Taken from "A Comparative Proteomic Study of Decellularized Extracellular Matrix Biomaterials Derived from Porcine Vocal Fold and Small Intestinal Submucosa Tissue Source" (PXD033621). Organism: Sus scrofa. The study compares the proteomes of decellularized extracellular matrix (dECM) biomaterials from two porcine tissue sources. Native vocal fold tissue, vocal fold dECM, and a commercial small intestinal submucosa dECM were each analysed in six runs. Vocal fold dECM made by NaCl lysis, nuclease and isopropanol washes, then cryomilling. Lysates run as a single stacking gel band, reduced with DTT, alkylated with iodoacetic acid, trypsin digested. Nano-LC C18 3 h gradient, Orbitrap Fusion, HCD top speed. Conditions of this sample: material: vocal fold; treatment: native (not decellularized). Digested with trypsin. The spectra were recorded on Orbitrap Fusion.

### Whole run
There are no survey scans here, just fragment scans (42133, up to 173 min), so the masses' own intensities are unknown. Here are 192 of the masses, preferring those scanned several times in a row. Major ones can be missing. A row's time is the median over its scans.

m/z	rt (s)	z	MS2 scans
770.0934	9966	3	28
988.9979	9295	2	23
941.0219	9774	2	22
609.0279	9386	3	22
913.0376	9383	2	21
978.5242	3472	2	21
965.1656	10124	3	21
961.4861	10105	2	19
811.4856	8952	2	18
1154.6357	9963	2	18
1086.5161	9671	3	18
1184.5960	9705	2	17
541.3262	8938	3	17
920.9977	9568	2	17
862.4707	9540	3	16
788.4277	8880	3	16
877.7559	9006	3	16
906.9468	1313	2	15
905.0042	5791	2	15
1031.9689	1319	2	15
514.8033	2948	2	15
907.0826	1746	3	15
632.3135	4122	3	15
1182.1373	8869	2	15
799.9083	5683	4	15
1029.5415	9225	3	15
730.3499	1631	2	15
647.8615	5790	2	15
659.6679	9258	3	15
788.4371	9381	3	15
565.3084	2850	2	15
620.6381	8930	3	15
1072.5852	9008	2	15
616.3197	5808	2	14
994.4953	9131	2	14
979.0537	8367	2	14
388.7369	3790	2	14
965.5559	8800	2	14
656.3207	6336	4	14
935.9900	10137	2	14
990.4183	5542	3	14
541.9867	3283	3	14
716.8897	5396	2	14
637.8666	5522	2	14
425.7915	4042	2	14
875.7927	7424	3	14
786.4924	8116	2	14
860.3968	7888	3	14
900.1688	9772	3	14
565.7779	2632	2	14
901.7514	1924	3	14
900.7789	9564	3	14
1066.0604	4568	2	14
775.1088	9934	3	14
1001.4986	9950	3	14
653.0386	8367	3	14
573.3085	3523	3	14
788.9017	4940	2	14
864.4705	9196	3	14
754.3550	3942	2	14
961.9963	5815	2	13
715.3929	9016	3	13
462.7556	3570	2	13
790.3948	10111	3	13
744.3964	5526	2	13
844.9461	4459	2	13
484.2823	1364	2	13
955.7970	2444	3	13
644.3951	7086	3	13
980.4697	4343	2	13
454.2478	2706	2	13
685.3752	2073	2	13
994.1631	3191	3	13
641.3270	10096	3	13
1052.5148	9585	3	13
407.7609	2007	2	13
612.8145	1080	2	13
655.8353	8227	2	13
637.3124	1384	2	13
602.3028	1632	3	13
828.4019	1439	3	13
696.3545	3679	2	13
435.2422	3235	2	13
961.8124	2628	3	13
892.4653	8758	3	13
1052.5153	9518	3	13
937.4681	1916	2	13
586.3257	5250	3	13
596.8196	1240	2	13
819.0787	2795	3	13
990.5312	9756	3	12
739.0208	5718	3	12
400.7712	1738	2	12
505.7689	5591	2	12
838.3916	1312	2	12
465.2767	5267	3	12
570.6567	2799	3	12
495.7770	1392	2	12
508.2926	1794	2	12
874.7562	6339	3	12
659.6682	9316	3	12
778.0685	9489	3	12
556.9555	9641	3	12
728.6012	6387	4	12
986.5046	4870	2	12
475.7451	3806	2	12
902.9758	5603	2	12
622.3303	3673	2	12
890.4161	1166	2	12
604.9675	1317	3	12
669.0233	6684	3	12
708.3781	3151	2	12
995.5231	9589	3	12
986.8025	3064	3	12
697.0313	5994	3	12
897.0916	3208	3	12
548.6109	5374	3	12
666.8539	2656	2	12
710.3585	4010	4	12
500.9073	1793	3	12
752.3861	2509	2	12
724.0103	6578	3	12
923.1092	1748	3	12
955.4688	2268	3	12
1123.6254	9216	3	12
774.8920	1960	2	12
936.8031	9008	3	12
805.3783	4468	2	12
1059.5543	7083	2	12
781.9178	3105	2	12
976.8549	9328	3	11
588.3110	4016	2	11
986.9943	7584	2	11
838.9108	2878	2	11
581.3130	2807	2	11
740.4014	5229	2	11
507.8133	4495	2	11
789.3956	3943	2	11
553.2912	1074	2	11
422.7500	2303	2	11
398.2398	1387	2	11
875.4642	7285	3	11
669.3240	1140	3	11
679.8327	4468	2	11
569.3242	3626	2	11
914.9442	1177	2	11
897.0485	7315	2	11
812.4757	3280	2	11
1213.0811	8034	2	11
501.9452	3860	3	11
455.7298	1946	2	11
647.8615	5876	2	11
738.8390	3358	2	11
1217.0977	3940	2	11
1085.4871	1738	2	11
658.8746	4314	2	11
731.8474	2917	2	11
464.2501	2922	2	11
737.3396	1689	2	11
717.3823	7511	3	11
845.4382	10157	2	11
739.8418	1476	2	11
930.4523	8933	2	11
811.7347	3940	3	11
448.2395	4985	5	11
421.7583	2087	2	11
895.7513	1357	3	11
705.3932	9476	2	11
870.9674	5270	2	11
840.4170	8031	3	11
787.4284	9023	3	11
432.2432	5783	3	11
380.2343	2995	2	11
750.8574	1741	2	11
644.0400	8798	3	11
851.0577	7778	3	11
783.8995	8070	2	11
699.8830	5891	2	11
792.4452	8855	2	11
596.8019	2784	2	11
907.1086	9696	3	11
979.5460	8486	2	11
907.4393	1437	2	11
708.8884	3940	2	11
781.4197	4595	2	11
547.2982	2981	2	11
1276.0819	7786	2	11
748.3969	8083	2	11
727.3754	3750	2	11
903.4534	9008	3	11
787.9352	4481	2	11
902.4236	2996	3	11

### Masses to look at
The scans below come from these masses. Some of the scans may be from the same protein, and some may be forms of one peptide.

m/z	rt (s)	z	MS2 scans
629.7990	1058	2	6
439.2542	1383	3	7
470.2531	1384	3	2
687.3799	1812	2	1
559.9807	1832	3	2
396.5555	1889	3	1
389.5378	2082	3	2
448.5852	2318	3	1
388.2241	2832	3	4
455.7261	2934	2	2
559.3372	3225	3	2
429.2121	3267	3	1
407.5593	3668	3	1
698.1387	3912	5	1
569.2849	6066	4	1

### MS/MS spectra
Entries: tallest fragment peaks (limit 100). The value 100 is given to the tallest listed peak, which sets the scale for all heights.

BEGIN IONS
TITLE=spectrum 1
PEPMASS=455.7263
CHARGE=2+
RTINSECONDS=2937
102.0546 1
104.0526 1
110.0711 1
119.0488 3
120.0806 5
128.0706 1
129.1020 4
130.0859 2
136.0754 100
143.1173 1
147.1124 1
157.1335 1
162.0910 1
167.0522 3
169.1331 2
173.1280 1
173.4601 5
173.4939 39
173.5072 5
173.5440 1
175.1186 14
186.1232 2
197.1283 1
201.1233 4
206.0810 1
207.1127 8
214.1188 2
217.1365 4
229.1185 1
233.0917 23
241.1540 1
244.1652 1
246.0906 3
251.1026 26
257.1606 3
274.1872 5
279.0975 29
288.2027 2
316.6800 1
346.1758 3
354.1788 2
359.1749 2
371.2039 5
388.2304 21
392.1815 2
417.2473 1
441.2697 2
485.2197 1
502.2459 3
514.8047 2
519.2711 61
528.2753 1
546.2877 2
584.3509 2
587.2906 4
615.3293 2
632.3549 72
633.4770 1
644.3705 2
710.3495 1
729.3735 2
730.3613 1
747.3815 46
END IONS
Peptide: YDIMNVR
Estimated confidence: 99%
Assigned peaks:
y(1)+ +R 175.1186
y(2)+ +V 274.1872
y(3)+ +N 388.2304
y(4)+ +M 519.2711
y(5)+ +I 632.3549
y(5)++ 316.6800
y(6)+ +D 747.3815
b(2)+ +YD 279.0975
b(3)+ +I 392.1815
y(2)-NH3+ 257.1606
y(3)-NH3+ 371.2039
y(4)-NH3+ 502.2459
y(5)-NH3+ 615.3293
y(6)-H2O+ 729.3735
y(6)-NH3+ 730.3613
a(2)+ 251.1026
NV-CO internal 186.1232
DI-CO internal 201.1233
NV internal 214.1188
DI internal 229.1185
MN internal 246.0906
IMN internal 359.1749
imm M 104.0526
imm Y 136.0754

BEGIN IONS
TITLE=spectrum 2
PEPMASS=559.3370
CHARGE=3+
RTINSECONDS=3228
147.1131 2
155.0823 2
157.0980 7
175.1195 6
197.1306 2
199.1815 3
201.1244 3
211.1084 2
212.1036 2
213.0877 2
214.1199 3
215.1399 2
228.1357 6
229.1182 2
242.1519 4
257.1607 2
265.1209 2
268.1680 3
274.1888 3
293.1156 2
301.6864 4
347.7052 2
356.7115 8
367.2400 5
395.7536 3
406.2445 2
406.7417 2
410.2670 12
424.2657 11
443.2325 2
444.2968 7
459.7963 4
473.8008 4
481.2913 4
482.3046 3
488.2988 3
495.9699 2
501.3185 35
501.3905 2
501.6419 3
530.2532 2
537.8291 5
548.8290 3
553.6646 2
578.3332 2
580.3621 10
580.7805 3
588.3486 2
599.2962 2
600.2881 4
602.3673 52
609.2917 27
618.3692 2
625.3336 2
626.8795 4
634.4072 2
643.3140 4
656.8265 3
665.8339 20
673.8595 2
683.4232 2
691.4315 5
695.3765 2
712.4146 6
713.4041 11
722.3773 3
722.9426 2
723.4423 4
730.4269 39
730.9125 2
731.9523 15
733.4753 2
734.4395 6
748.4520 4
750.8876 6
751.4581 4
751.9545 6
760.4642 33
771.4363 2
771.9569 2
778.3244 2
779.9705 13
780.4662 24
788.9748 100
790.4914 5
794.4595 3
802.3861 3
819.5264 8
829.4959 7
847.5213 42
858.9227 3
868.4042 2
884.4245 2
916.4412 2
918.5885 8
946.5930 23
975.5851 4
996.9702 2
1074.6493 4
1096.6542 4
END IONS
Peptide: VGGPLRPGIVQTGGIVR
Estimated confidence: 99%
Assigned peaks:
y(1)+ +R 175.1195
y(2)+ +V 274.1888
y(4)+ +GI 444.2968
y(5)+ +G 501.3185
y(6)+ +T 602.3673
y(6)++ 301.6864
y(7)+ +Q 730.4269
y(8)+ +V 829.4959
y(11)+ +PGI 1096.6542
y(11)++ 548.8290
y(12)++ +R 626.8795
y(13)++ +L 683.4232
y(14)++ +P 731.9523
y(15)++ +G 760.4642
y(16)++ +G 788.9748
b(2)+ +VG 157.0980
b(3)+ +G 214.1199
b(6)+ +PLR 580.3621
b(8)+ +PG 734.4395
b(9)+ +I 847.5213
b(9)++ 424.2657
b(10)+ +V 946.5930
b(10)++ 473.8008
b(11)+ +Q 1074.6493
b(11)++ 537.8291
b(12)++ +T 588.3486
b(16)++ 751.4581
y(2)-NH3+ 257.1607
y(7)-H2O+ 712.4146
y(7)-NH3+ 713.4041
y(7)-H2O++ 356.7115
y(8)-NH3++ 406.7417
y(12)-NH3++ 618.3692
y(14)-H2O++ 722.9426
y(14)-NH3++ 723.4423
y(15)-NH3++ 751.9545
y(16)-H2O++ 779.9705
y(16)-NH3++ 780.4662
b(5)-H2O+ 406.2445
a(9)+ 819.5264
parent-NH3+++ 553.6646
GP internal 155.0823
GGP internal 212.1036
VQ internal 228.1357
GPL internal 268.1680
PGIV internal 367.2400
PLRPGI internal 634.4072

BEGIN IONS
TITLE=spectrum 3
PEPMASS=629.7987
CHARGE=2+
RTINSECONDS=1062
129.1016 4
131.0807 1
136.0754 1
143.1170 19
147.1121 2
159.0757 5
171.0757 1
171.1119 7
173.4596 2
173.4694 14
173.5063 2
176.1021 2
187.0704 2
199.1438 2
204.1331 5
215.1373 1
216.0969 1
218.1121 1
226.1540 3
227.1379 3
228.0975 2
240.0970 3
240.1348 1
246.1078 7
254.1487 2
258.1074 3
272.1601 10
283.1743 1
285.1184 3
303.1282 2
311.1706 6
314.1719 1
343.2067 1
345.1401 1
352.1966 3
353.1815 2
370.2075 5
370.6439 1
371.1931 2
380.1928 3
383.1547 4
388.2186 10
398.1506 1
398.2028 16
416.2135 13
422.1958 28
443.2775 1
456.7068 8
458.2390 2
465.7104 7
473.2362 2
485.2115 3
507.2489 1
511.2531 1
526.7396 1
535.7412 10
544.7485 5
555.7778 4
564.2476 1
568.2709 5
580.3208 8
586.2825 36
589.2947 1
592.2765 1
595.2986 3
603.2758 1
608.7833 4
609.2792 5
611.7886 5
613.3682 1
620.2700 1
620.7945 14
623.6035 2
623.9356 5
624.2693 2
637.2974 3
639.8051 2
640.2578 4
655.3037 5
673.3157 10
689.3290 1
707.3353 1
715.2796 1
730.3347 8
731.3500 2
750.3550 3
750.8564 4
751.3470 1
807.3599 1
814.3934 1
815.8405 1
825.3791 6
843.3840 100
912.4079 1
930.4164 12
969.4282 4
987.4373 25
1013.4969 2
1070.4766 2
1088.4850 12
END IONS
Peptide: no peptide assigned

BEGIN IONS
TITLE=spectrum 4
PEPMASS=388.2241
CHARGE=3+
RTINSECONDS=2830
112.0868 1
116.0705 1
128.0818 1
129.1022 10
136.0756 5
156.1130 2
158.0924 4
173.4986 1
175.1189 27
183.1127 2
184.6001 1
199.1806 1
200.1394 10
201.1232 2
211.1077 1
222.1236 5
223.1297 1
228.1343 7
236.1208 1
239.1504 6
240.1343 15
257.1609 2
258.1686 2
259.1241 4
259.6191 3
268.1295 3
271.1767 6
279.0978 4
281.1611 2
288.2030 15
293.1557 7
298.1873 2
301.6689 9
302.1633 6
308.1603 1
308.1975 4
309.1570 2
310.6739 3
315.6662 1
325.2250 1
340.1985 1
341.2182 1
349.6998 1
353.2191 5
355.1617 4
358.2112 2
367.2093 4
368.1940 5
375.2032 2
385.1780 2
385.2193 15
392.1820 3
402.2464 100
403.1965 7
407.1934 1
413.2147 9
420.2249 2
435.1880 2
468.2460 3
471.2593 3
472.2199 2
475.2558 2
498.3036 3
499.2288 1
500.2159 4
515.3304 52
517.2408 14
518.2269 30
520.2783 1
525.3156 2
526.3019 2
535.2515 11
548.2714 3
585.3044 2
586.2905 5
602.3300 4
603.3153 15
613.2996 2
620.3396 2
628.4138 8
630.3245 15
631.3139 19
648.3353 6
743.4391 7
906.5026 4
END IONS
Peptide: QKYDIINLR
Estimated confidence: 99%
Assigned peaks:
y(1)+ +R 175.1189
y(2)+ +L 288.2030
y(3)+ +N 402.2464
y(4)+ +I 515.3304
y(4)++ 258.1686
y(5)+ +I 628.4138
y(6)+ +D 743.4391
y(7)+ +Y 906.5026
b(2)+ +QK 257.1609
b(3)+ +Y 420.2249
b(4)+ +D 535.2515
b(4)++ 268.1295
b(5)+ +I 648.3353
y(1)-NH3+ 158.0924
y(2)-NH3+ 271.1767
y(3)-NH3+ 385.2193
y(4)-NH3+ 498.3036
b(2)-H2O+ 239.1504
b(2)-NH3+ 240.1343
b(3)-NH3+ 403.1965
b(4)-H2O+ 517.2408
b(4)-NH3+ 518.2269
b(4)-H2O++ 259.1241
b(4)-NH3++ 259.6191
b(5)-H2O+ 630.3245
b(5)-NH3+ 631.3139
b(5)-H2O++ 315.6662
a(5)+ 620.3396
IN-CO internal 200.1394
IN internal 228.1343
YD internal 279.0978
IIN internal 341.2182
YDI internal 392.1820
KYD internal 407.1934
KYDI internal 520.2783
imm R-NH3 112.0868
imm Y 136.0756

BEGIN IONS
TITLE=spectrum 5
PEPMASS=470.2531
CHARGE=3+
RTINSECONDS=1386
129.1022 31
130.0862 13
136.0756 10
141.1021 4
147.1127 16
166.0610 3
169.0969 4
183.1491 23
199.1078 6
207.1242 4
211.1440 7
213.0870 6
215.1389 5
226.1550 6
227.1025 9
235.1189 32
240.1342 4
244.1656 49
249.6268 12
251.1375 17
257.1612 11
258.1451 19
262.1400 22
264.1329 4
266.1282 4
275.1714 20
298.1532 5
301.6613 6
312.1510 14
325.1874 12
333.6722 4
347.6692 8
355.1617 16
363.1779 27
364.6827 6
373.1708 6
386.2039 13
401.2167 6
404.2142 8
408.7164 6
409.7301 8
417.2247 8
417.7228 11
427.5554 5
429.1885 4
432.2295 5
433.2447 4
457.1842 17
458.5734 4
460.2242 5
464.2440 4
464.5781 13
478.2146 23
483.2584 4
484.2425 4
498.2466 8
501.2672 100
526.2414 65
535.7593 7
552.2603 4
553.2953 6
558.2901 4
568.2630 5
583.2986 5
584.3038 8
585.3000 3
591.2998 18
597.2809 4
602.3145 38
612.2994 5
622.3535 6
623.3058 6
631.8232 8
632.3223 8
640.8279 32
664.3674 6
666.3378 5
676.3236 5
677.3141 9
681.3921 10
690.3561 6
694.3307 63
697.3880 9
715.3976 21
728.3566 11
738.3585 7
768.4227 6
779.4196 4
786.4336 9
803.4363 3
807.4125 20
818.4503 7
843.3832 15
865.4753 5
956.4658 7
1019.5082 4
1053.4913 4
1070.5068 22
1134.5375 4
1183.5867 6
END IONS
Peptide: KPLNIDHLSEDK
Estimated confidence: 99%
Assigned peaks:
y(1)+ +K 147.1127
y(2)+ +D 262.1400
y(4)+ +SE 478.2146
y(5)+ +L 591.2998
y(6)+ +H 728.3566
y(6)++ 364.6827
y(7)+ +D 843.3832
y(8)+ +I 956.4658
y(9)+ +N 1070.5068
y(9)++ 535.7593
y(10)+ +L 1183.5867
y(11)++ +P 640.8279
y(11)+++ 427.5554
b(2)+ +KP 226.1550
b(6)+ 681.3921
b(7)+ +H 818.4503
b(7)++ 409.7301
b(11)++ 631.8232
y(1)-H2O+ 129.1022
y(1)-NH3+ 130.0862
y(3)-H2O+ 373.1708
y(9)-NH3+ 1053.4913
y(10)-H2O++ 583.2986
b(5)-NH3++ 275.1714
b(6)-NH3+ 664.3674
b(7)-NH3++ 401.2167
b(11)-NH3++ 623.3058
parent-H2O+++ 464.2440
parent-NH3+++ 464.5781
PLN internal 325.1874
PLNID internal 553.2953
PLNIDH internal 690.3561
b(11)++ isotope 632.3223
Apparently also in the isolation window: PHQYPALTPEQK [z=3] - b(2)+ 235.1189, b(3)+ 363.1779, y(3)+ 404.2142, y(4)+ 501.2672, b(4)+ 526.2414, y(5)+ 602.3145, b(6)+ 694.3307, y(6)+ 715.3976, y(7)+ 786.4336, b(7)+ 807.4125

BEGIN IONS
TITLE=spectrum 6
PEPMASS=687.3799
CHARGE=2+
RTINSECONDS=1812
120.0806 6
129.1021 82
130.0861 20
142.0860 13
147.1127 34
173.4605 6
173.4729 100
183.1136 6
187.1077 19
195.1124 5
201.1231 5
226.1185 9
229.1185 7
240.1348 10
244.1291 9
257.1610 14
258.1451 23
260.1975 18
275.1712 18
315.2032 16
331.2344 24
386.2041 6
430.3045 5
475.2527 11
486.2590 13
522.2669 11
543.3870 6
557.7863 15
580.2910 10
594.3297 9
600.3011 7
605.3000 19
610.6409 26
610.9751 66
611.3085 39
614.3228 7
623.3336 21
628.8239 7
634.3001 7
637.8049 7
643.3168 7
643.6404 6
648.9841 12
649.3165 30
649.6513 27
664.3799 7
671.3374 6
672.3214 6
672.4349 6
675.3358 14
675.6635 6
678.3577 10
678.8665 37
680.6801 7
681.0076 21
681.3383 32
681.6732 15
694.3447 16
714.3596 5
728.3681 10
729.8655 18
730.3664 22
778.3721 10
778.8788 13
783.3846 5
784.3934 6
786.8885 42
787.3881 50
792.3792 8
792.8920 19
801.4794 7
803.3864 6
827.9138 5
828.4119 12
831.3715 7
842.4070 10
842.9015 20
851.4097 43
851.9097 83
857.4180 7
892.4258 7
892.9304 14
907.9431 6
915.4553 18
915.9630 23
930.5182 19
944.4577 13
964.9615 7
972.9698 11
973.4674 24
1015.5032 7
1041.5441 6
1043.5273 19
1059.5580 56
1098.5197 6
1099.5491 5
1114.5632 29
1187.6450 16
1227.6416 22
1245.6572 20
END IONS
Peptide: K(cm)KEEEELVALK
Estimated confidence: 45%
Also possible: KK(cm)EEEELVALK (prob. 30%)
Assigned peaks (first sequence):
y(1)+ +K 147.1127
y(2)+ +L 260.1975
y(3)+ +A 331.2344
y(4)+ +V 430.3045
y(5)+ +L 543.3870
y(6)+ +E 672.4349
y(7)+ +E 801.4794
y(8)+ +E 930.5182
y(9)+ +E 1059.5580
y(10)+ +K 1187.6450
y(10)++ 594.3297
b(2)+ +K(cm)K 315.2032
b(6)+ 831.3715
b(7)+ +L 944.4577
b(8)+ +V 1043.5273
b(8)++ 522.2669
b(9)+ +A 1114.5632
b(9)++ 557.7863
b(10)+ +L 1227.6416
b(10)++ 614.3228
y(1)-H2O+ 129.1021
y(1)-NH3+ 130.0861
y(9)-H2O+ 1041.5441
parent-NH3++ 678.8665

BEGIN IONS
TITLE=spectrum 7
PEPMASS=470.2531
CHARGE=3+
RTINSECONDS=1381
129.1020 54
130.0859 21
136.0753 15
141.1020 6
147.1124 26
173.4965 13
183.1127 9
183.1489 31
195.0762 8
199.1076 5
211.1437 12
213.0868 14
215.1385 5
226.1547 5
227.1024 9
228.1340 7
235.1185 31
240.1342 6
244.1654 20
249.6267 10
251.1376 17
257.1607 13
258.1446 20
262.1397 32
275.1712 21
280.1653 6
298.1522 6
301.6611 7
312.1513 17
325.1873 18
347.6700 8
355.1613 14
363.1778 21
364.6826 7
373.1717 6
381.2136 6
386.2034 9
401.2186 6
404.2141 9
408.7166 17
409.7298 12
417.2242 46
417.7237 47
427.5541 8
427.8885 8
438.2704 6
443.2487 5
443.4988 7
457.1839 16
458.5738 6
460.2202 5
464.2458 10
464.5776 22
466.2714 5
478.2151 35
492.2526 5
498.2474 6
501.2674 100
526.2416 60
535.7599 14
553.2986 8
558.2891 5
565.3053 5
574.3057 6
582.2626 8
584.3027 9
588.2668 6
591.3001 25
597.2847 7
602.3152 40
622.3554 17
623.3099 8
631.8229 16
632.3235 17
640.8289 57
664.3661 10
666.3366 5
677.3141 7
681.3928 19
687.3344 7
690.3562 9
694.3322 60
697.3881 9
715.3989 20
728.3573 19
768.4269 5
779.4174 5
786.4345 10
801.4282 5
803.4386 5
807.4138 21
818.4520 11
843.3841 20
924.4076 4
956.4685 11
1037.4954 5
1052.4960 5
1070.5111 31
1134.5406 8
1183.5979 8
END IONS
The same precursor as scan 5 and at about the same time. Recurring here: that scan's y(6)++, y(7)+, y(8)+, y(9)+, y(9)++, y(10)+, y(11)++ and y(11)+++.
Peptide: KPLNIDHLSEDK
Estimated confidence: 99%
Assigned peaks:
y(1)+ +K 147.1124
y(2)+ +D 262.1397
y(4)+ +SE 478.2151
y(5)+ +L 591.3001
y(6)+ +H 728.3573
y(6)++ 364.6826
y(7)+ +D 843.3841
y(8)+ +I 956.4685
y(9)+ +N 1070.5111
y(9)++ 535.7599
y(10)+ +L 1183.5979
y(11)++ +P 640.8289
y(11)+++ 427.5541
b(2)+ +KP 226.1547
b(6)+ 681.3928
b(7)+ +H 818.4520
b(7)++ 409.7298
b(8)++ +L 466.2714
b(10)++ +SE 574.3057
b(11)++ +D 631.8229
y(1)-H2O+ 129.1020
y(1)-NH3+ 130.0859
y(3)-H2O+ 373.1717
y(9)-H2O+ 1052.4960
b(5)-NH3++ 275.1712
b(6)-NH3+ 664.3661
b(7)-NH3+ 801.4282
b(7)-NH3++ 401.2186
b(10)-H2O++ 565.3053
b(11)-NH3++ 623.3099
parent-H2O+++ 464.2458
parent-NH3+++ 464.5776
PLN internal 325.1873
PLNI internal 438.2704
PLNID internal 553.2986
PLNIDH internal 690.3562
y(11)+++ isotope 427.8885
b(11)++ isotope 632.3235
Apparently also in the isolation window: PHQYPALTPEQK [z=3] - b(2)+ 235.1185, b(3)+ 363.1778, y(3)+ 404.2141, y(4)+ 501.2674, b(4)+ 526.2416, y(5)+ 602.3152, b(6)+ 694.3322, y(6)+ 715.3989, y(7)+ 786.4345, b(7)+ 807.4138

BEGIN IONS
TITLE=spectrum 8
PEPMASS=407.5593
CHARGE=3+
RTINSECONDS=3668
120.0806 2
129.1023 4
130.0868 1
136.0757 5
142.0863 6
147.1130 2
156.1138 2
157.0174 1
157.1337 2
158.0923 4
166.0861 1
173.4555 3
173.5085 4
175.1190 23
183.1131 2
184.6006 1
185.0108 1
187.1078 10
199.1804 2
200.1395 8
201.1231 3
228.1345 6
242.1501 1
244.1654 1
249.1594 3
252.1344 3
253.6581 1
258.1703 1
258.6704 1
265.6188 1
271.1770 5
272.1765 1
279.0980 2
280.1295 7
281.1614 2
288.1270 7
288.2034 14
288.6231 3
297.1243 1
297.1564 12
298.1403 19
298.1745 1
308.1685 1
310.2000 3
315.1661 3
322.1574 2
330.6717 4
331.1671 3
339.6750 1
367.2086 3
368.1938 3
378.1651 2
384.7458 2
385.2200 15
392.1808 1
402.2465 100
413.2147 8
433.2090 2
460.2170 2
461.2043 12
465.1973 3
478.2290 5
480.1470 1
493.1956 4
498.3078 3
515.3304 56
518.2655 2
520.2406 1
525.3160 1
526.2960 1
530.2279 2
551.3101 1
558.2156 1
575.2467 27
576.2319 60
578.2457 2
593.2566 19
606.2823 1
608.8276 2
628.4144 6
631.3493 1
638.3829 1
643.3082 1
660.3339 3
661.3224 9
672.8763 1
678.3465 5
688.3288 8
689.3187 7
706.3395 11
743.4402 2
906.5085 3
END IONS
Relative to scan 4, this peptide measures about 58.01 Da heavier. The peaks in common include that scan's y(1)+, y(2)+, y(3)+, y(4)+, y(4)++, y(5)+, y(6)+ and y(7)+. Shifted by that mass: that scan's b(2)+ to 315.1661, b(3)+ to 478.2290, b(4)+ to 593.2566, b(5)+ to 706.3395.
Peptide: QK(cm)YDIINLR
Estimated confidence: 75%
Assigned peaks:
y(1)+ +R 175.1190
y(2)+ +L 288.2034
y(3)+ +N 402.2465
y(4)+ +I 515.3304
y(4)++ 258.1703
y(5)+ +I 628.4144
y(6)+ +D 743.4402
y(7)+ +Y 906.5085
b(2)+ +QK(cm) 315.1661
b(3)+ +Y 478.2290
b(4)+ +D 593.2566
b(5)+ +I 706.3395
y(1)-NH3+ 158.0923
y(2)-NH3+ 271.1770
y(3)-NH3+ 385.2200
y(4)-NH3+ 498.3078
b(2)-H2O+ 297.1564
b(2)-NH3+ 298.1403
b(3)-H2O+ 460.2170
b(3)-NH3+ 461.2043
b(4)-H2O+ 575.2467
b(4)-NH3+ 576.2319
b(4)-H2O++ 288.1270
b(5)-H2O+ 688.3288
b(5)-NH3+ 689.3187
a(5)+ 678.3465
IN-CO internal 200.1395
IN internal 228.1345
YD internal 279.0980
YDI internal 392.1808
K(cm)YD internal 465.1973
imm Y 136.0757

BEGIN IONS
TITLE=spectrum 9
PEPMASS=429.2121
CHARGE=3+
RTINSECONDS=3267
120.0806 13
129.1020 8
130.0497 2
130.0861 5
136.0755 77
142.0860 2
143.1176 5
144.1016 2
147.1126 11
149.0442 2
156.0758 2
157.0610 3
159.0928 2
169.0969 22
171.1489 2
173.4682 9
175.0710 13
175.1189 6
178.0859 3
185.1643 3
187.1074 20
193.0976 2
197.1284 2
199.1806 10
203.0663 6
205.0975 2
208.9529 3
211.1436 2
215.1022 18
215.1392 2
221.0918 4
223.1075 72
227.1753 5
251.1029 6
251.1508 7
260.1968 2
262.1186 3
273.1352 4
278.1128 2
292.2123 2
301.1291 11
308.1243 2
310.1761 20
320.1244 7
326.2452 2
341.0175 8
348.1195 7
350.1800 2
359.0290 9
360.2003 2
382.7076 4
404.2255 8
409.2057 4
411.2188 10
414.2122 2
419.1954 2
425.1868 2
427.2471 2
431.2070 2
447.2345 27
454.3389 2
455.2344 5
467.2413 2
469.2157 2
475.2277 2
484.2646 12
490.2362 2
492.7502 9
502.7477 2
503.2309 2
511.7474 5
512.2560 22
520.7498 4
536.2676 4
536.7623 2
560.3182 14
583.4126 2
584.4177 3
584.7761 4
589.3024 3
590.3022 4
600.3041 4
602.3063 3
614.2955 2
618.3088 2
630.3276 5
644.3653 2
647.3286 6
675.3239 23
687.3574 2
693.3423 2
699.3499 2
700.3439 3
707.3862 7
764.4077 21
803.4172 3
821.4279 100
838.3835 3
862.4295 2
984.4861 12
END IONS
Peptide: VDSYGGFLHYK
Estimated confidence: 99%
Assigned peaks:
y(1)+ +K 147.1126
y(2)+ +Y 310.1761
y(3)+ +H 447.2345
y(4)+ +L 560.3182
y(5)+ +F 707.3862
y(6)+ +G 764.4077
y(6)++ 382.7076
y(7)+ +G 821.4279
y(7)++ 411.2188
y(8)+ +Y 984.4861
y(8)++ 492.7502
y(9)++ +S 536.2676
b(2)+ +VD 215.1022
y(1)-H2O+ 129.1020
y(1)-NH3+ 130.0861
y(10)-H2O++ 584.7761
a(2)+ 187.1074
DS-CO internal 175.0710
YG-CO internal 193.0976
DS internal 203.0663
GF internal 205.0975
YG internal 221.0918
SY-CO internal 223.1075
SY internal 251.1029
LH internal 251.1508
GGF internal 262.1186
HY-CO internal 273.1352
YGG internal 278.1128
HY internal 301.1291
SYG internal 308.1243
LHY internal 414.2122
imm F 120.0806
imm Y 136.0755

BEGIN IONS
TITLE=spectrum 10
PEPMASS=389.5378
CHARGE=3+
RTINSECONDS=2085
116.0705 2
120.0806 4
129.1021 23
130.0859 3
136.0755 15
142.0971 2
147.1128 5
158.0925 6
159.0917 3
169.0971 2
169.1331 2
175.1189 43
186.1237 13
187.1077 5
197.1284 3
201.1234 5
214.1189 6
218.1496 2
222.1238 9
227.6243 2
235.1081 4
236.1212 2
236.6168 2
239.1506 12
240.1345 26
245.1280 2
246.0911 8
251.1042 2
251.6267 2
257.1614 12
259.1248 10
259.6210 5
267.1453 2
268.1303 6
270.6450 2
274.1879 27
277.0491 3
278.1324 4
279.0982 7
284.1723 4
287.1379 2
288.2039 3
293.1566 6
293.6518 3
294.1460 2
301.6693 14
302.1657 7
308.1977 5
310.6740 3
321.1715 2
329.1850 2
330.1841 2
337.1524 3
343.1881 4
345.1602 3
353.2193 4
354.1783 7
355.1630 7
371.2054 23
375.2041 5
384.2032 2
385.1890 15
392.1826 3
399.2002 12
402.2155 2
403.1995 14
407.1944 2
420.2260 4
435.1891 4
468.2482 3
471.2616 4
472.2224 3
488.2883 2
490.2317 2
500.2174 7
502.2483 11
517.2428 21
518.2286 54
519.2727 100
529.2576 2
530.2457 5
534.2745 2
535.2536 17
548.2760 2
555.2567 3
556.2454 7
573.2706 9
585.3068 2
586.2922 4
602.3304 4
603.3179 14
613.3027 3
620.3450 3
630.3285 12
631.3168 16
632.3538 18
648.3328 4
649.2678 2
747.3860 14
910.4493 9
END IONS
Against scan 1, the neutral mass is about 256.15 Da heavier. Shared peaks include scan 1's y(1)+, y(2)+, y(4)+, y(5)+ and y(6)+. Shifted by that mass: that scan's b(2)+ to 535.2536 (b(4)+ here), b(3)+ to 648.3328 (b(5)+ here).
Peptide: QKYDIMNVR
Estimated confidence: 99%
Assigned peaks:
y(1)+ +R 175.1189
y(2)+ +V 274.1879
y(4)+ +MN 519.2727
y(5)+ +I 632.3538
y(6)+ +D 747.3860
y(7)+ +Y 910.4493
b(2)+ +QK 257.1614
b(3)+ +Y 420.2260
b(4)+ +D 535.2536
b(4)++ 268.1303
b(5)+ +I 648.3328
y(1)-NH3+ 158.0925
y(3)-NH3+ 371.2054
y(4)-NH3+ 502.2483
y(4)-NH3++ 251.6267
b(2)-H2O+ 239.1506
b(2)-NH3+ 240.1345
b(2)-H2O++ 120.0806
b(3)-H2O+ 402.2155
b(3)-NH3+ 403.1995
b(4)-H2O+ 517.2428
b(4)-NH3+ 518.2286
b(4)-H2O++ 259.1248
b(5)-H2O+ 630.3285
b(5)-NH3+ 631.3168
a(5)+ 620.3450
NV-CO internal 186.1237
NV internal 214.1189
MN internal 246.0911
YD-CO internal 251.1042
YD internal 279.0982
MNV internal 345.1602
YDI internal 392.1826
KYD internal 407.1944
imm Y 136.0755

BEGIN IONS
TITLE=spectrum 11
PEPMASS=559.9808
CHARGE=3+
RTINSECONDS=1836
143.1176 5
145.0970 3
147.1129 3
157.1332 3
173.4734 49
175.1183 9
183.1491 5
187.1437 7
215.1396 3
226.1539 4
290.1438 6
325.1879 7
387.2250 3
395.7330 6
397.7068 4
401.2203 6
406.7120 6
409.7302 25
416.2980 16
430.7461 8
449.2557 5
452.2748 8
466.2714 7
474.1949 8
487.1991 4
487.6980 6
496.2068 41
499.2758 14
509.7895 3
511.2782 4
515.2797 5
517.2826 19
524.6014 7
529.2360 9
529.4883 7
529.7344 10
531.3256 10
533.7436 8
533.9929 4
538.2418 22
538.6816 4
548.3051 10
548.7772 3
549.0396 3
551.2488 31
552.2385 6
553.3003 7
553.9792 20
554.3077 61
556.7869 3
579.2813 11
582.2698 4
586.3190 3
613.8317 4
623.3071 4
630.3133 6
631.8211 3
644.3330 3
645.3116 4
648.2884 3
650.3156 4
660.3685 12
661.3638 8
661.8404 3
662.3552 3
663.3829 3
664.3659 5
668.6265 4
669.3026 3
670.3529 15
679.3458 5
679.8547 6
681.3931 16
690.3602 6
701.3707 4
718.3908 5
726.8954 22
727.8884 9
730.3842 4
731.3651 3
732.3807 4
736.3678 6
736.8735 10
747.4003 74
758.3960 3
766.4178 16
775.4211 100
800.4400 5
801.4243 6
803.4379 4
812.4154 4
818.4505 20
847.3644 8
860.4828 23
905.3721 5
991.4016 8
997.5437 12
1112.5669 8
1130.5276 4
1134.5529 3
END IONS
Compared with scan 5, the neutral mass is about 269.18 Da heavier. Shared peaks include scan 5's b(2)+, b(6)+, b(7)+, b(7)++ and b(11)++. Moved by the same mass: that scan's y(1)+ to 416.2980 (y(3)+ here), y(2)+ to 531.3256 (y(4)+ here), y(4)+ to 747.4003 (y(6)+ here), y(5)+ to 860.4828 (y(7)+ here), y(6)+ to 997.5437 (y(8)+ here).
Peptide: KPLNIDHLSEDKLR
Estimated confidence: 99%
Assigned peaks:
y(1)+ +R 175.1183
y(3)+ +KL 416.2980
y(4)+ +D 531.3256
y(5)+ +E 660.3685
y(6)+ +S 747.4003
y(7)+ +L 860.4828
y(7)++ 430.7461
y(8)+ +H 997.5437
y(8)++ 499.2758
y(9)+ +D 1112.5669
y(9)++ 556.7869
y(11)++ +NI 670.3529
y(12)++ +L 726.8954
y(13)++ +P 775.4211
y(13)+++ 517.2826
b(2)+ +KP 226.1539
b(6)+ 681.3931
b(7)+ +H 818.4505
b(7)++ 409.7302
b(8)++ +L 466.2714
b(9)++ +S 509.7895
b(11)++ +ED 631.8211
y(11)-NH3++ 661.8404
y(13)-H2O++ 766.4178
b(6)-H2O+ 663.3829
b(6)-NH3+ 664.3659
b(7)-H2O+ 800.4400
b(7)-NH3+ 801.4243
b(7)-NH3++ 401.2203
b(11)-NH3++ 623.3071
parent-H2O+++ 553.9792
parent-NH3+++ 554.3077
PLN internal 325.1879
PLNID internal 553.3003
PLNIDH internal 690.3602

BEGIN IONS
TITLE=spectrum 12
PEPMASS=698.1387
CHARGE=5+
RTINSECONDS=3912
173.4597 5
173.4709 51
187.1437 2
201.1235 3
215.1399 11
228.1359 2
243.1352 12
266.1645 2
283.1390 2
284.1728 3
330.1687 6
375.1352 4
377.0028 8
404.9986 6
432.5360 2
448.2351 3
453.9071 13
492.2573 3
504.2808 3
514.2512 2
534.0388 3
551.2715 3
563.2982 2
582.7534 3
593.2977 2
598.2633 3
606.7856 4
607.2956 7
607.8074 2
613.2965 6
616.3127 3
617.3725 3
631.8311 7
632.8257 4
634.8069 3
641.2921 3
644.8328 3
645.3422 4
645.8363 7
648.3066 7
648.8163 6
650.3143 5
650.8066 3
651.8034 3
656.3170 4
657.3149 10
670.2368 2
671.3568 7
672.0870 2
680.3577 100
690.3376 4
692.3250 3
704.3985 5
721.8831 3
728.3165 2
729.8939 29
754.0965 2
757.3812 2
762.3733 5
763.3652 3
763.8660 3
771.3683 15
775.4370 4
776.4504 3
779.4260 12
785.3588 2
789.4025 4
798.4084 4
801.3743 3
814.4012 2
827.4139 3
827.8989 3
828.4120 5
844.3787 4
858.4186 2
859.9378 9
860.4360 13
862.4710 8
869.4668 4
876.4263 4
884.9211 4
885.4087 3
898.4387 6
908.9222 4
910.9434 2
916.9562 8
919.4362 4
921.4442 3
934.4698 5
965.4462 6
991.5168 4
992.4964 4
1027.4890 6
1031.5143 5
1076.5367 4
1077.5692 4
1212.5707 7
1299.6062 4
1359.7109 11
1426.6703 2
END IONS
Peptide: IESSSSHVAEGQTLDLNC(cm)VVPGQAHAQVTWHK
Estimated confidence: 99%
Assigned peaks:
y(2)+ +HK 284.1728
y(7)+ 869.4668
y(9)+ +AH 1077.5692
y(11)++ +GQ 631.8311
y(12)+ +P 1359.7109
y(12)++ 680.3577
y(12)+++ 453.9071
y(13)++ +V 729.8939
y(14)++ +V 779.4260
y(15)++ +C(cm) 859.9378
y(16)++ +N 916.9562
b(2)+ +IE 243.1352
b(3)+ +S 330.1687
b(7)+ 728.3165
b(8)+ +V 827.4139
b(9)+ +A 898.4387
b(10)+ +E 1027.4890
b(10)++ 514.2512
b(12)+ +GQ 1212.5707
b(12)++ 606.7856
b(13)++ +T 657.3149
b(14)+ +L 1426.6703
b(15)++ +D 771.3683
b(16)++ +L 827.8989
b(17)++ +N 884.9211
b(18)++ +C(cm) 965.4462
y(2)-H2O+ 266.1645
y(12)-H2O++ 671.3568
b(12)-NH3++ 598.2633
b(13)-H2O++ 648.3066
b(15)-H2O++ 762.3733
b(17)-NH3++ 876.4263
a(2)+ 215.1399
LN internal 228.1359
NC(cm)V internal 375.1352
y(15)++ isotope 860.4360

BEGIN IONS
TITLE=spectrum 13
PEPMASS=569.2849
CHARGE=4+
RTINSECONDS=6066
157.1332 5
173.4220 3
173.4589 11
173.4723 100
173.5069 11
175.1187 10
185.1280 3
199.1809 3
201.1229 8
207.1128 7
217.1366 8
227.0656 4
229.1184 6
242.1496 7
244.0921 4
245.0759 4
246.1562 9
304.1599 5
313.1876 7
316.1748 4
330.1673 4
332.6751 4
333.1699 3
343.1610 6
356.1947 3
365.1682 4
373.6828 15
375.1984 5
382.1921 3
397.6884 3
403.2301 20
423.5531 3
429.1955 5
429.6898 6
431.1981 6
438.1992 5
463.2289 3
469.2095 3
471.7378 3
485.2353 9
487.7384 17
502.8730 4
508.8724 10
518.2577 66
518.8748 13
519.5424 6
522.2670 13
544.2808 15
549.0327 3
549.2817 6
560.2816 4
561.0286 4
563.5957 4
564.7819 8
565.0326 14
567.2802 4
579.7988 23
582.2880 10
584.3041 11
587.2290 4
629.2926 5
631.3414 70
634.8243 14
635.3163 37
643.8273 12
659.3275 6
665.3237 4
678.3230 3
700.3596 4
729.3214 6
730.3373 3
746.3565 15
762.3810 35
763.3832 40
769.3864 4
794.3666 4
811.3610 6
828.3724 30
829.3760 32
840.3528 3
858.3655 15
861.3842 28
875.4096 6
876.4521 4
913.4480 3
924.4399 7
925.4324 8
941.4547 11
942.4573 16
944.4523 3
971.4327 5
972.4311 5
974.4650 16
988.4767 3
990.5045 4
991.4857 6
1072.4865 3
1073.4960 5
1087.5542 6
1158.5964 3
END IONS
Peptide: QNKDLM(ox)ELQALIDSHFEAR
Estimated confidence: 99%
Assigned peaks:
y(1)+ +R 175.1187
y(2)+ +A 246.1562
y(3)+ +E 375.1984
y(4)+ +F 522.2670
y(5)+ +H 659.3275
y(5)++ 330.1673
y(7)+ +DS 861.3842
y(7)++ 431.1981
y(8)+ +I 974.4650
y(8)++ 487.7384
y(9)+ +L 1087.5542
y(9)++ 544.2808
y(10)+ +A 1158.5964
y(10)++ 579.7988
y(11)++ +Q 643.8273
y(16)+++ 635.3163
b(6)+ 746.3565
b(6)++ 373.6828
b(7)++ +E 438.1992
b(8)+ +L 988.4767
y(11)-H2O++ 634.8243
b(4)-NH3+ 469.2095
b(5)-NH3+ 582.2880
b(6)-NH3+ 729.3214
b(6)-NH3++ 365.1682
b(7)-NH3+ 858.3655
b(7)-H2O++ 429.1955
b(7)-NH3++ 429.6898
b(16)-H2O++ 941.4547
parent-H2O++++ 564.7819
parent-NH3++++ 565.0326
LQA internal 313.1876

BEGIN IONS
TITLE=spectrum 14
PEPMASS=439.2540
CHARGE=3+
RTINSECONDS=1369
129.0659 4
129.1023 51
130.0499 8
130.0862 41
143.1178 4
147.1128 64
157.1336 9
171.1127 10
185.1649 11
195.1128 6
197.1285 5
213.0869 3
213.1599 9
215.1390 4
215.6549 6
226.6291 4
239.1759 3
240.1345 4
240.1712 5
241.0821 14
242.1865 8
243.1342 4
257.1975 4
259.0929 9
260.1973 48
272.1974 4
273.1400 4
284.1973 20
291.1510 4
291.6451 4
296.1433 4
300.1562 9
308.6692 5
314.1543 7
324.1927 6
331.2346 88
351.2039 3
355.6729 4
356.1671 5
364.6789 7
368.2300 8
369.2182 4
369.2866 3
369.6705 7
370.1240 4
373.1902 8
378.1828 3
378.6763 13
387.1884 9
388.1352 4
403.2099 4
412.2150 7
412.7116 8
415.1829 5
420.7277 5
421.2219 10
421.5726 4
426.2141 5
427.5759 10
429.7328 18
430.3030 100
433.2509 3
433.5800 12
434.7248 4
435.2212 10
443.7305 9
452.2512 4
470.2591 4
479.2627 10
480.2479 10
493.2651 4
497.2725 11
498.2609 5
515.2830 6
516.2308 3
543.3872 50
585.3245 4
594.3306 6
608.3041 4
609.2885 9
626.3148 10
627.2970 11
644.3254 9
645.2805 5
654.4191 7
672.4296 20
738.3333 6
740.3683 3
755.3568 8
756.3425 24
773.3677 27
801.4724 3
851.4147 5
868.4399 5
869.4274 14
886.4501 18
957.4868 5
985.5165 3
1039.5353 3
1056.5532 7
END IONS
Peptide: KKEEEELVALK
Estimated confidence: 99%
Assigned peaks:
y(1)+ +K 147.1128
y(2)+ +L 260.1973
y(3)+ +A 331.2346
y(4)+ +V 430.3030
y(4)++ 215.6549
y(5)+ +L 543.3872
y(5)++ 272.1974
y(6)+ +E 672.4296
y(7)+ +E 801.4724
y(10)++ +KEE 594.3306
b(2)+ +KK 257.1975
b(2)++ 129.1023
b(4)+ +EE 515.2830
b(5)+ +E 644.3254
b(6)+ +E 773.3677
b(6)++ 387.1884
b(7)+ +L 886.4501
b(7)++ 443.7305
b(8)+ +V 985.5165
b(8)++ 493.2651
b(9)+ +A 1056.5532
b(10)++ +L 585.3245
y(1)-NH3+ 130.0862
y(2)-H2O+ 242.1865
y(6)-H2O+ 654.4191
b(2)-NH3+ 240.1712
b(3)-H2O+ 368.2300
b(4)-H2O+ 497.2725
b(4)-NH3+ 498.2609
b(5)-H2O+ 626.3148
b(5)-NH3+ 627.2970
b(5)-NH3++ 314.1543
b(6)-H2O+ 755.3568
b(6)-NH3+ 756.3425
b(6)-H2O++ 378.1828
b(6)-NH3++ 378.6763
b(7)-H2O+ 868.4399
b(7)-NH3+ 869.4274
b(7)-H2O++ 434.7248
b(7)-NH3++ 435.2212
b(9)-NH3+ 1039.5353
parent-H2O+++ 433.2509
parent-NH3+++ 433.5800
VA-CO internal 143.1178
VA internal 171.1127
LV-CO internal 185.1649
LV internal 213.1599
EL-CO internal 215.1390
EE-H2O internal 241.0821
EL internal 243.1342
EE internal 259.0929
LVA internal 284.1973
EEE-H2O internal 370.1240
EEE internal 388.1352
KEEE internal 516.2308

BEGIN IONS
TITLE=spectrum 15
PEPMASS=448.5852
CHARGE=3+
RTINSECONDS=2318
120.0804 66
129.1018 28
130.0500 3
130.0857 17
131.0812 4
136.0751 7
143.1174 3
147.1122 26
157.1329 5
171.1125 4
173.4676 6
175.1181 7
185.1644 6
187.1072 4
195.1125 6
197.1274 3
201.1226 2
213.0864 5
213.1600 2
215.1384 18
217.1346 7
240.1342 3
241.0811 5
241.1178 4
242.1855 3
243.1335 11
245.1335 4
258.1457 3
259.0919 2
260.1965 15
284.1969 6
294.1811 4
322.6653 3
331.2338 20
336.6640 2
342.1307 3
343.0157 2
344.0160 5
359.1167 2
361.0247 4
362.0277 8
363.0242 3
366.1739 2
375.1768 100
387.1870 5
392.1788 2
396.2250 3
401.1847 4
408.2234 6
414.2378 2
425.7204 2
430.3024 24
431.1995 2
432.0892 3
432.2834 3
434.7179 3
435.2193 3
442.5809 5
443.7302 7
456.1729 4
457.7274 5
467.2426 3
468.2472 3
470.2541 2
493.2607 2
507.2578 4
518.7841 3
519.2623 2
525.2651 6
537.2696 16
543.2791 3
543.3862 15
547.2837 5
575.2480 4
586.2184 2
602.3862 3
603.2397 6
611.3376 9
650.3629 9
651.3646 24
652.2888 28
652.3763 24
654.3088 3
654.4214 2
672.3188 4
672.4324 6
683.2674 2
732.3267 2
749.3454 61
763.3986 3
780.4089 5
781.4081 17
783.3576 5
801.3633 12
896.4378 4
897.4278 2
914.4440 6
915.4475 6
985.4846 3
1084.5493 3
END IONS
Relative to scan 14, this peptide measures about 27.99 Da heavier. The peaks in common include that scan's y(1)+, y(2)+, y(3)+, y(4)+, y(5)+ and y(6)+. Shifted by that mass, divided by the ion's charge: scan 14's b(4)+ to 543.2791, b(5)+ to 672.3188, b(6)+ to 801.3633, b(6)++ to 401.1847, b(7)+ to 914.4440.
Peptide: (fo)-KKEEEELVALK
Estimated confidence: 65%
Also possible: K(fo)KEEEELVALK (prob. 15%); KK(fo)EEEELVALK (prob. 10%)
Assigned peaks (first sequence):
y(1)+ +K 147.1122
y(2)+ +L 260.1965
y(3)+ +A 331.2338
y(4)+ +V 430.3024
y(5)+ +L 543.3862
y(6)+ +E 672.4324
b(3)+ +(fo)-KKE 414.2378
b(4)+ +E 543.2791
b(5)+ +E 672.3188
b(5)++ 336.6640
b(6)+ +E 801.3633
b(6)++ 401.1847
b(7)+ +L 914.4440
b(7)++ 457.7274
b(8)++ +V 507.2578
b(9)+ +A 1084.5493
y(1)-NH3+ 130.0857
y(2)-H2O+ 242.1855
y(6)-H2O+ 654.4214
b(3)-H2O+ 396.2250
b(4)-H2O+ 525.2651
b(5)-H2O+ 654.3088
b(6)-H2O+ 783.3576
b(6)-H2O++ 392.1788
b(7)-H2O+ 896.4378
b(7)-NH3+ 897.4278
a(1)+ 129.1018
parent-H2O+++ 442.5809
LVA internal 284.1969
KEE internal 387.1870
b(7)+ isotope 915.4475

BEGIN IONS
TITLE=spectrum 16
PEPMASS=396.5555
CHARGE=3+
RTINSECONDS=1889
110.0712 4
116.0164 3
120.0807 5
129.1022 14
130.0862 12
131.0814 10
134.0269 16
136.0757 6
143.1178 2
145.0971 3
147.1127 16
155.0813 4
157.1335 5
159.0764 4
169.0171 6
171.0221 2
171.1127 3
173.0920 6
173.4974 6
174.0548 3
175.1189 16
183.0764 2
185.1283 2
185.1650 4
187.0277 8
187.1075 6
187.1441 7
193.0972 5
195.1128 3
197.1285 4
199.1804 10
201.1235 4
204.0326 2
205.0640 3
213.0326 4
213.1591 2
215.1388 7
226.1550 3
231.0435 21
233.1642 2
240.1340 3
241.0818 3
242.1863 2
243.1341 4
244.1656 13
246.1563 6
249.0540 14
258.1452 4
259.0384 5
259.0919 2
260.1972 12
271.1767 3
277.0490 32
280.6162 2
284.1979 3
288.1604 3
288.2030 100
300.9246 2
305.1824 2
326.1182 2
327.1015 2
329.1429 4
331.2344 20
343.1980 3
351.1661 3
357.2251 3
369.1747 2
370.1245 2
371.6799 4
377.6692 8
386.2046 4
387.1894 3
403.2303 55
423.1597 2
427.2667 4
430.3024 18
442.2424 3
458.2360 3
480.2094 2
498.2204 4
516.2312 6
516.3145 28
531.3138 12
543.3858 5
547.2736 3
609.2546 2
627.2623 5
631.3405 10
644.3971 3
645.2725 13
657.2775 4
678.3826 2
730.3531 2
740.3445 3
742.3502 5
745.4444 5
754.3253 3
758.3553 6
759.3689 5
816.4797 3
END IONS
Compared with scan 14, this peptide measures about 128.10 Da lighter. Recurring here: scan 14's y(1)+, y(2)+, y(3)+, y(4)+ and y(5)+. Moved by the same mass: scan 14's b(4)+ to 387.1894 (b(3)+ here), b(5)+ to 516.2312 (b(4)+ here), b(6)+ to 645.2725 (b(5)+ here), b(7)+ to 758.3553 (b(6)+ here).
Peptide: KEEEELVALK
Estimated confidence: 99%
Assigned peaks:
y(1)+ +K 147.1127
y(2)+ +L 260.1972
y(3)+ +A 331.2344
y(4)+ +V 430.3024
y(5)+ +L 543.3858
b(2)+ +KE 258.1452
b(3)+ +E 387.1894
b(4)+ +E 516.2312
b(5)+ +E 645.2725
b(6)+ +L 758.3553
y(1)-H2O+ 129.1022
y(1)-NH3+ 130.0862
y(2)-H2O+ 242.1863
b(2)-H2O+ 240.1340
b(3)-H2O+ 369.1747
b(4)-H2O+ 498.2204
b(5)-H2O+ 627.2623
b(6)-H2O+ 740.3445

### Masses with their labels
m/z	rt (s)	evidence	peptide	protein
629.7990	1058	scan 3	unknown	-
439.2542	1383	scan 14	KKEEEELVALK	TNNT3 (or a close relative)
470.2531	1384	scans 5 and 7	KPLNIDHLSEDK	TNNT3
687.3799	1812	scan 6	K(cm)KEEEELVALK (only a guess)	TNNT3 (or a close relative), if the peptide is right
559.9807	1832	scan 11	KPLNIDHLSEDKLR	TNNT3
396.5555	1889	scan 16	KEEEELVALK	TNNT3 (or a close relative)
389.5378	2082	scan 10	QKYDIMNVR	a variant or close relative of TNNT3
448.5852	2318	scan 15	(fo)-KKEEEELVALK (site uncertain)	TNNT3 (or a close relative)
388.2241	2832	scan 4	QKYDIINLR	TNNT3
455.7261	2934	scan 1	YDIMNVR	a variant or close relative of TNNT3
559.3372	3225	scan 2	VGGPLRPGIVQTGGIVR	Basement membrane-specific heparan sulfate proteoglycan core protein (A0A481BCW8)
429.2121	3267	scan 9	VDSYGGFLHYK	Basement membrane-specific heparan sulfate proteoglycan core protein (A0A481BCW8)
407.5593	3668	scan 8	QK(cm)YDIINLR (uncertain)	TNNT3, if the peptide is right
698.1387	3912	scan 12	IESSSSHVAEGQTLDLNC(cm)VVPGQAHAQVTWHK	Basement membrane-specific heparan sulfate proteoglycan core protein (A0A481BCW8)
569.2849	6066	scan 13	QNKDLM(ox)ELQALIDSHFEAR	TNNT3

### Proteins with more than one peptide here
- Scans 1, 4, 5, 7, 10, 11, 13, 14, 15 and 16: 8 peptides of Troponin T, fast skeletal muscle (TNNT3, Q75NG9) or of its close relatives. Scans 6 and 8 may belong here too.
- Scans 2, 9 and 12: 3 peptides of Basement membrane-specific heparan sulfate proteoglycan core protein (A0A481BCW8). These scans cover residues 610-620, 2744-2775 and 3537-3553 of its 4403 residues.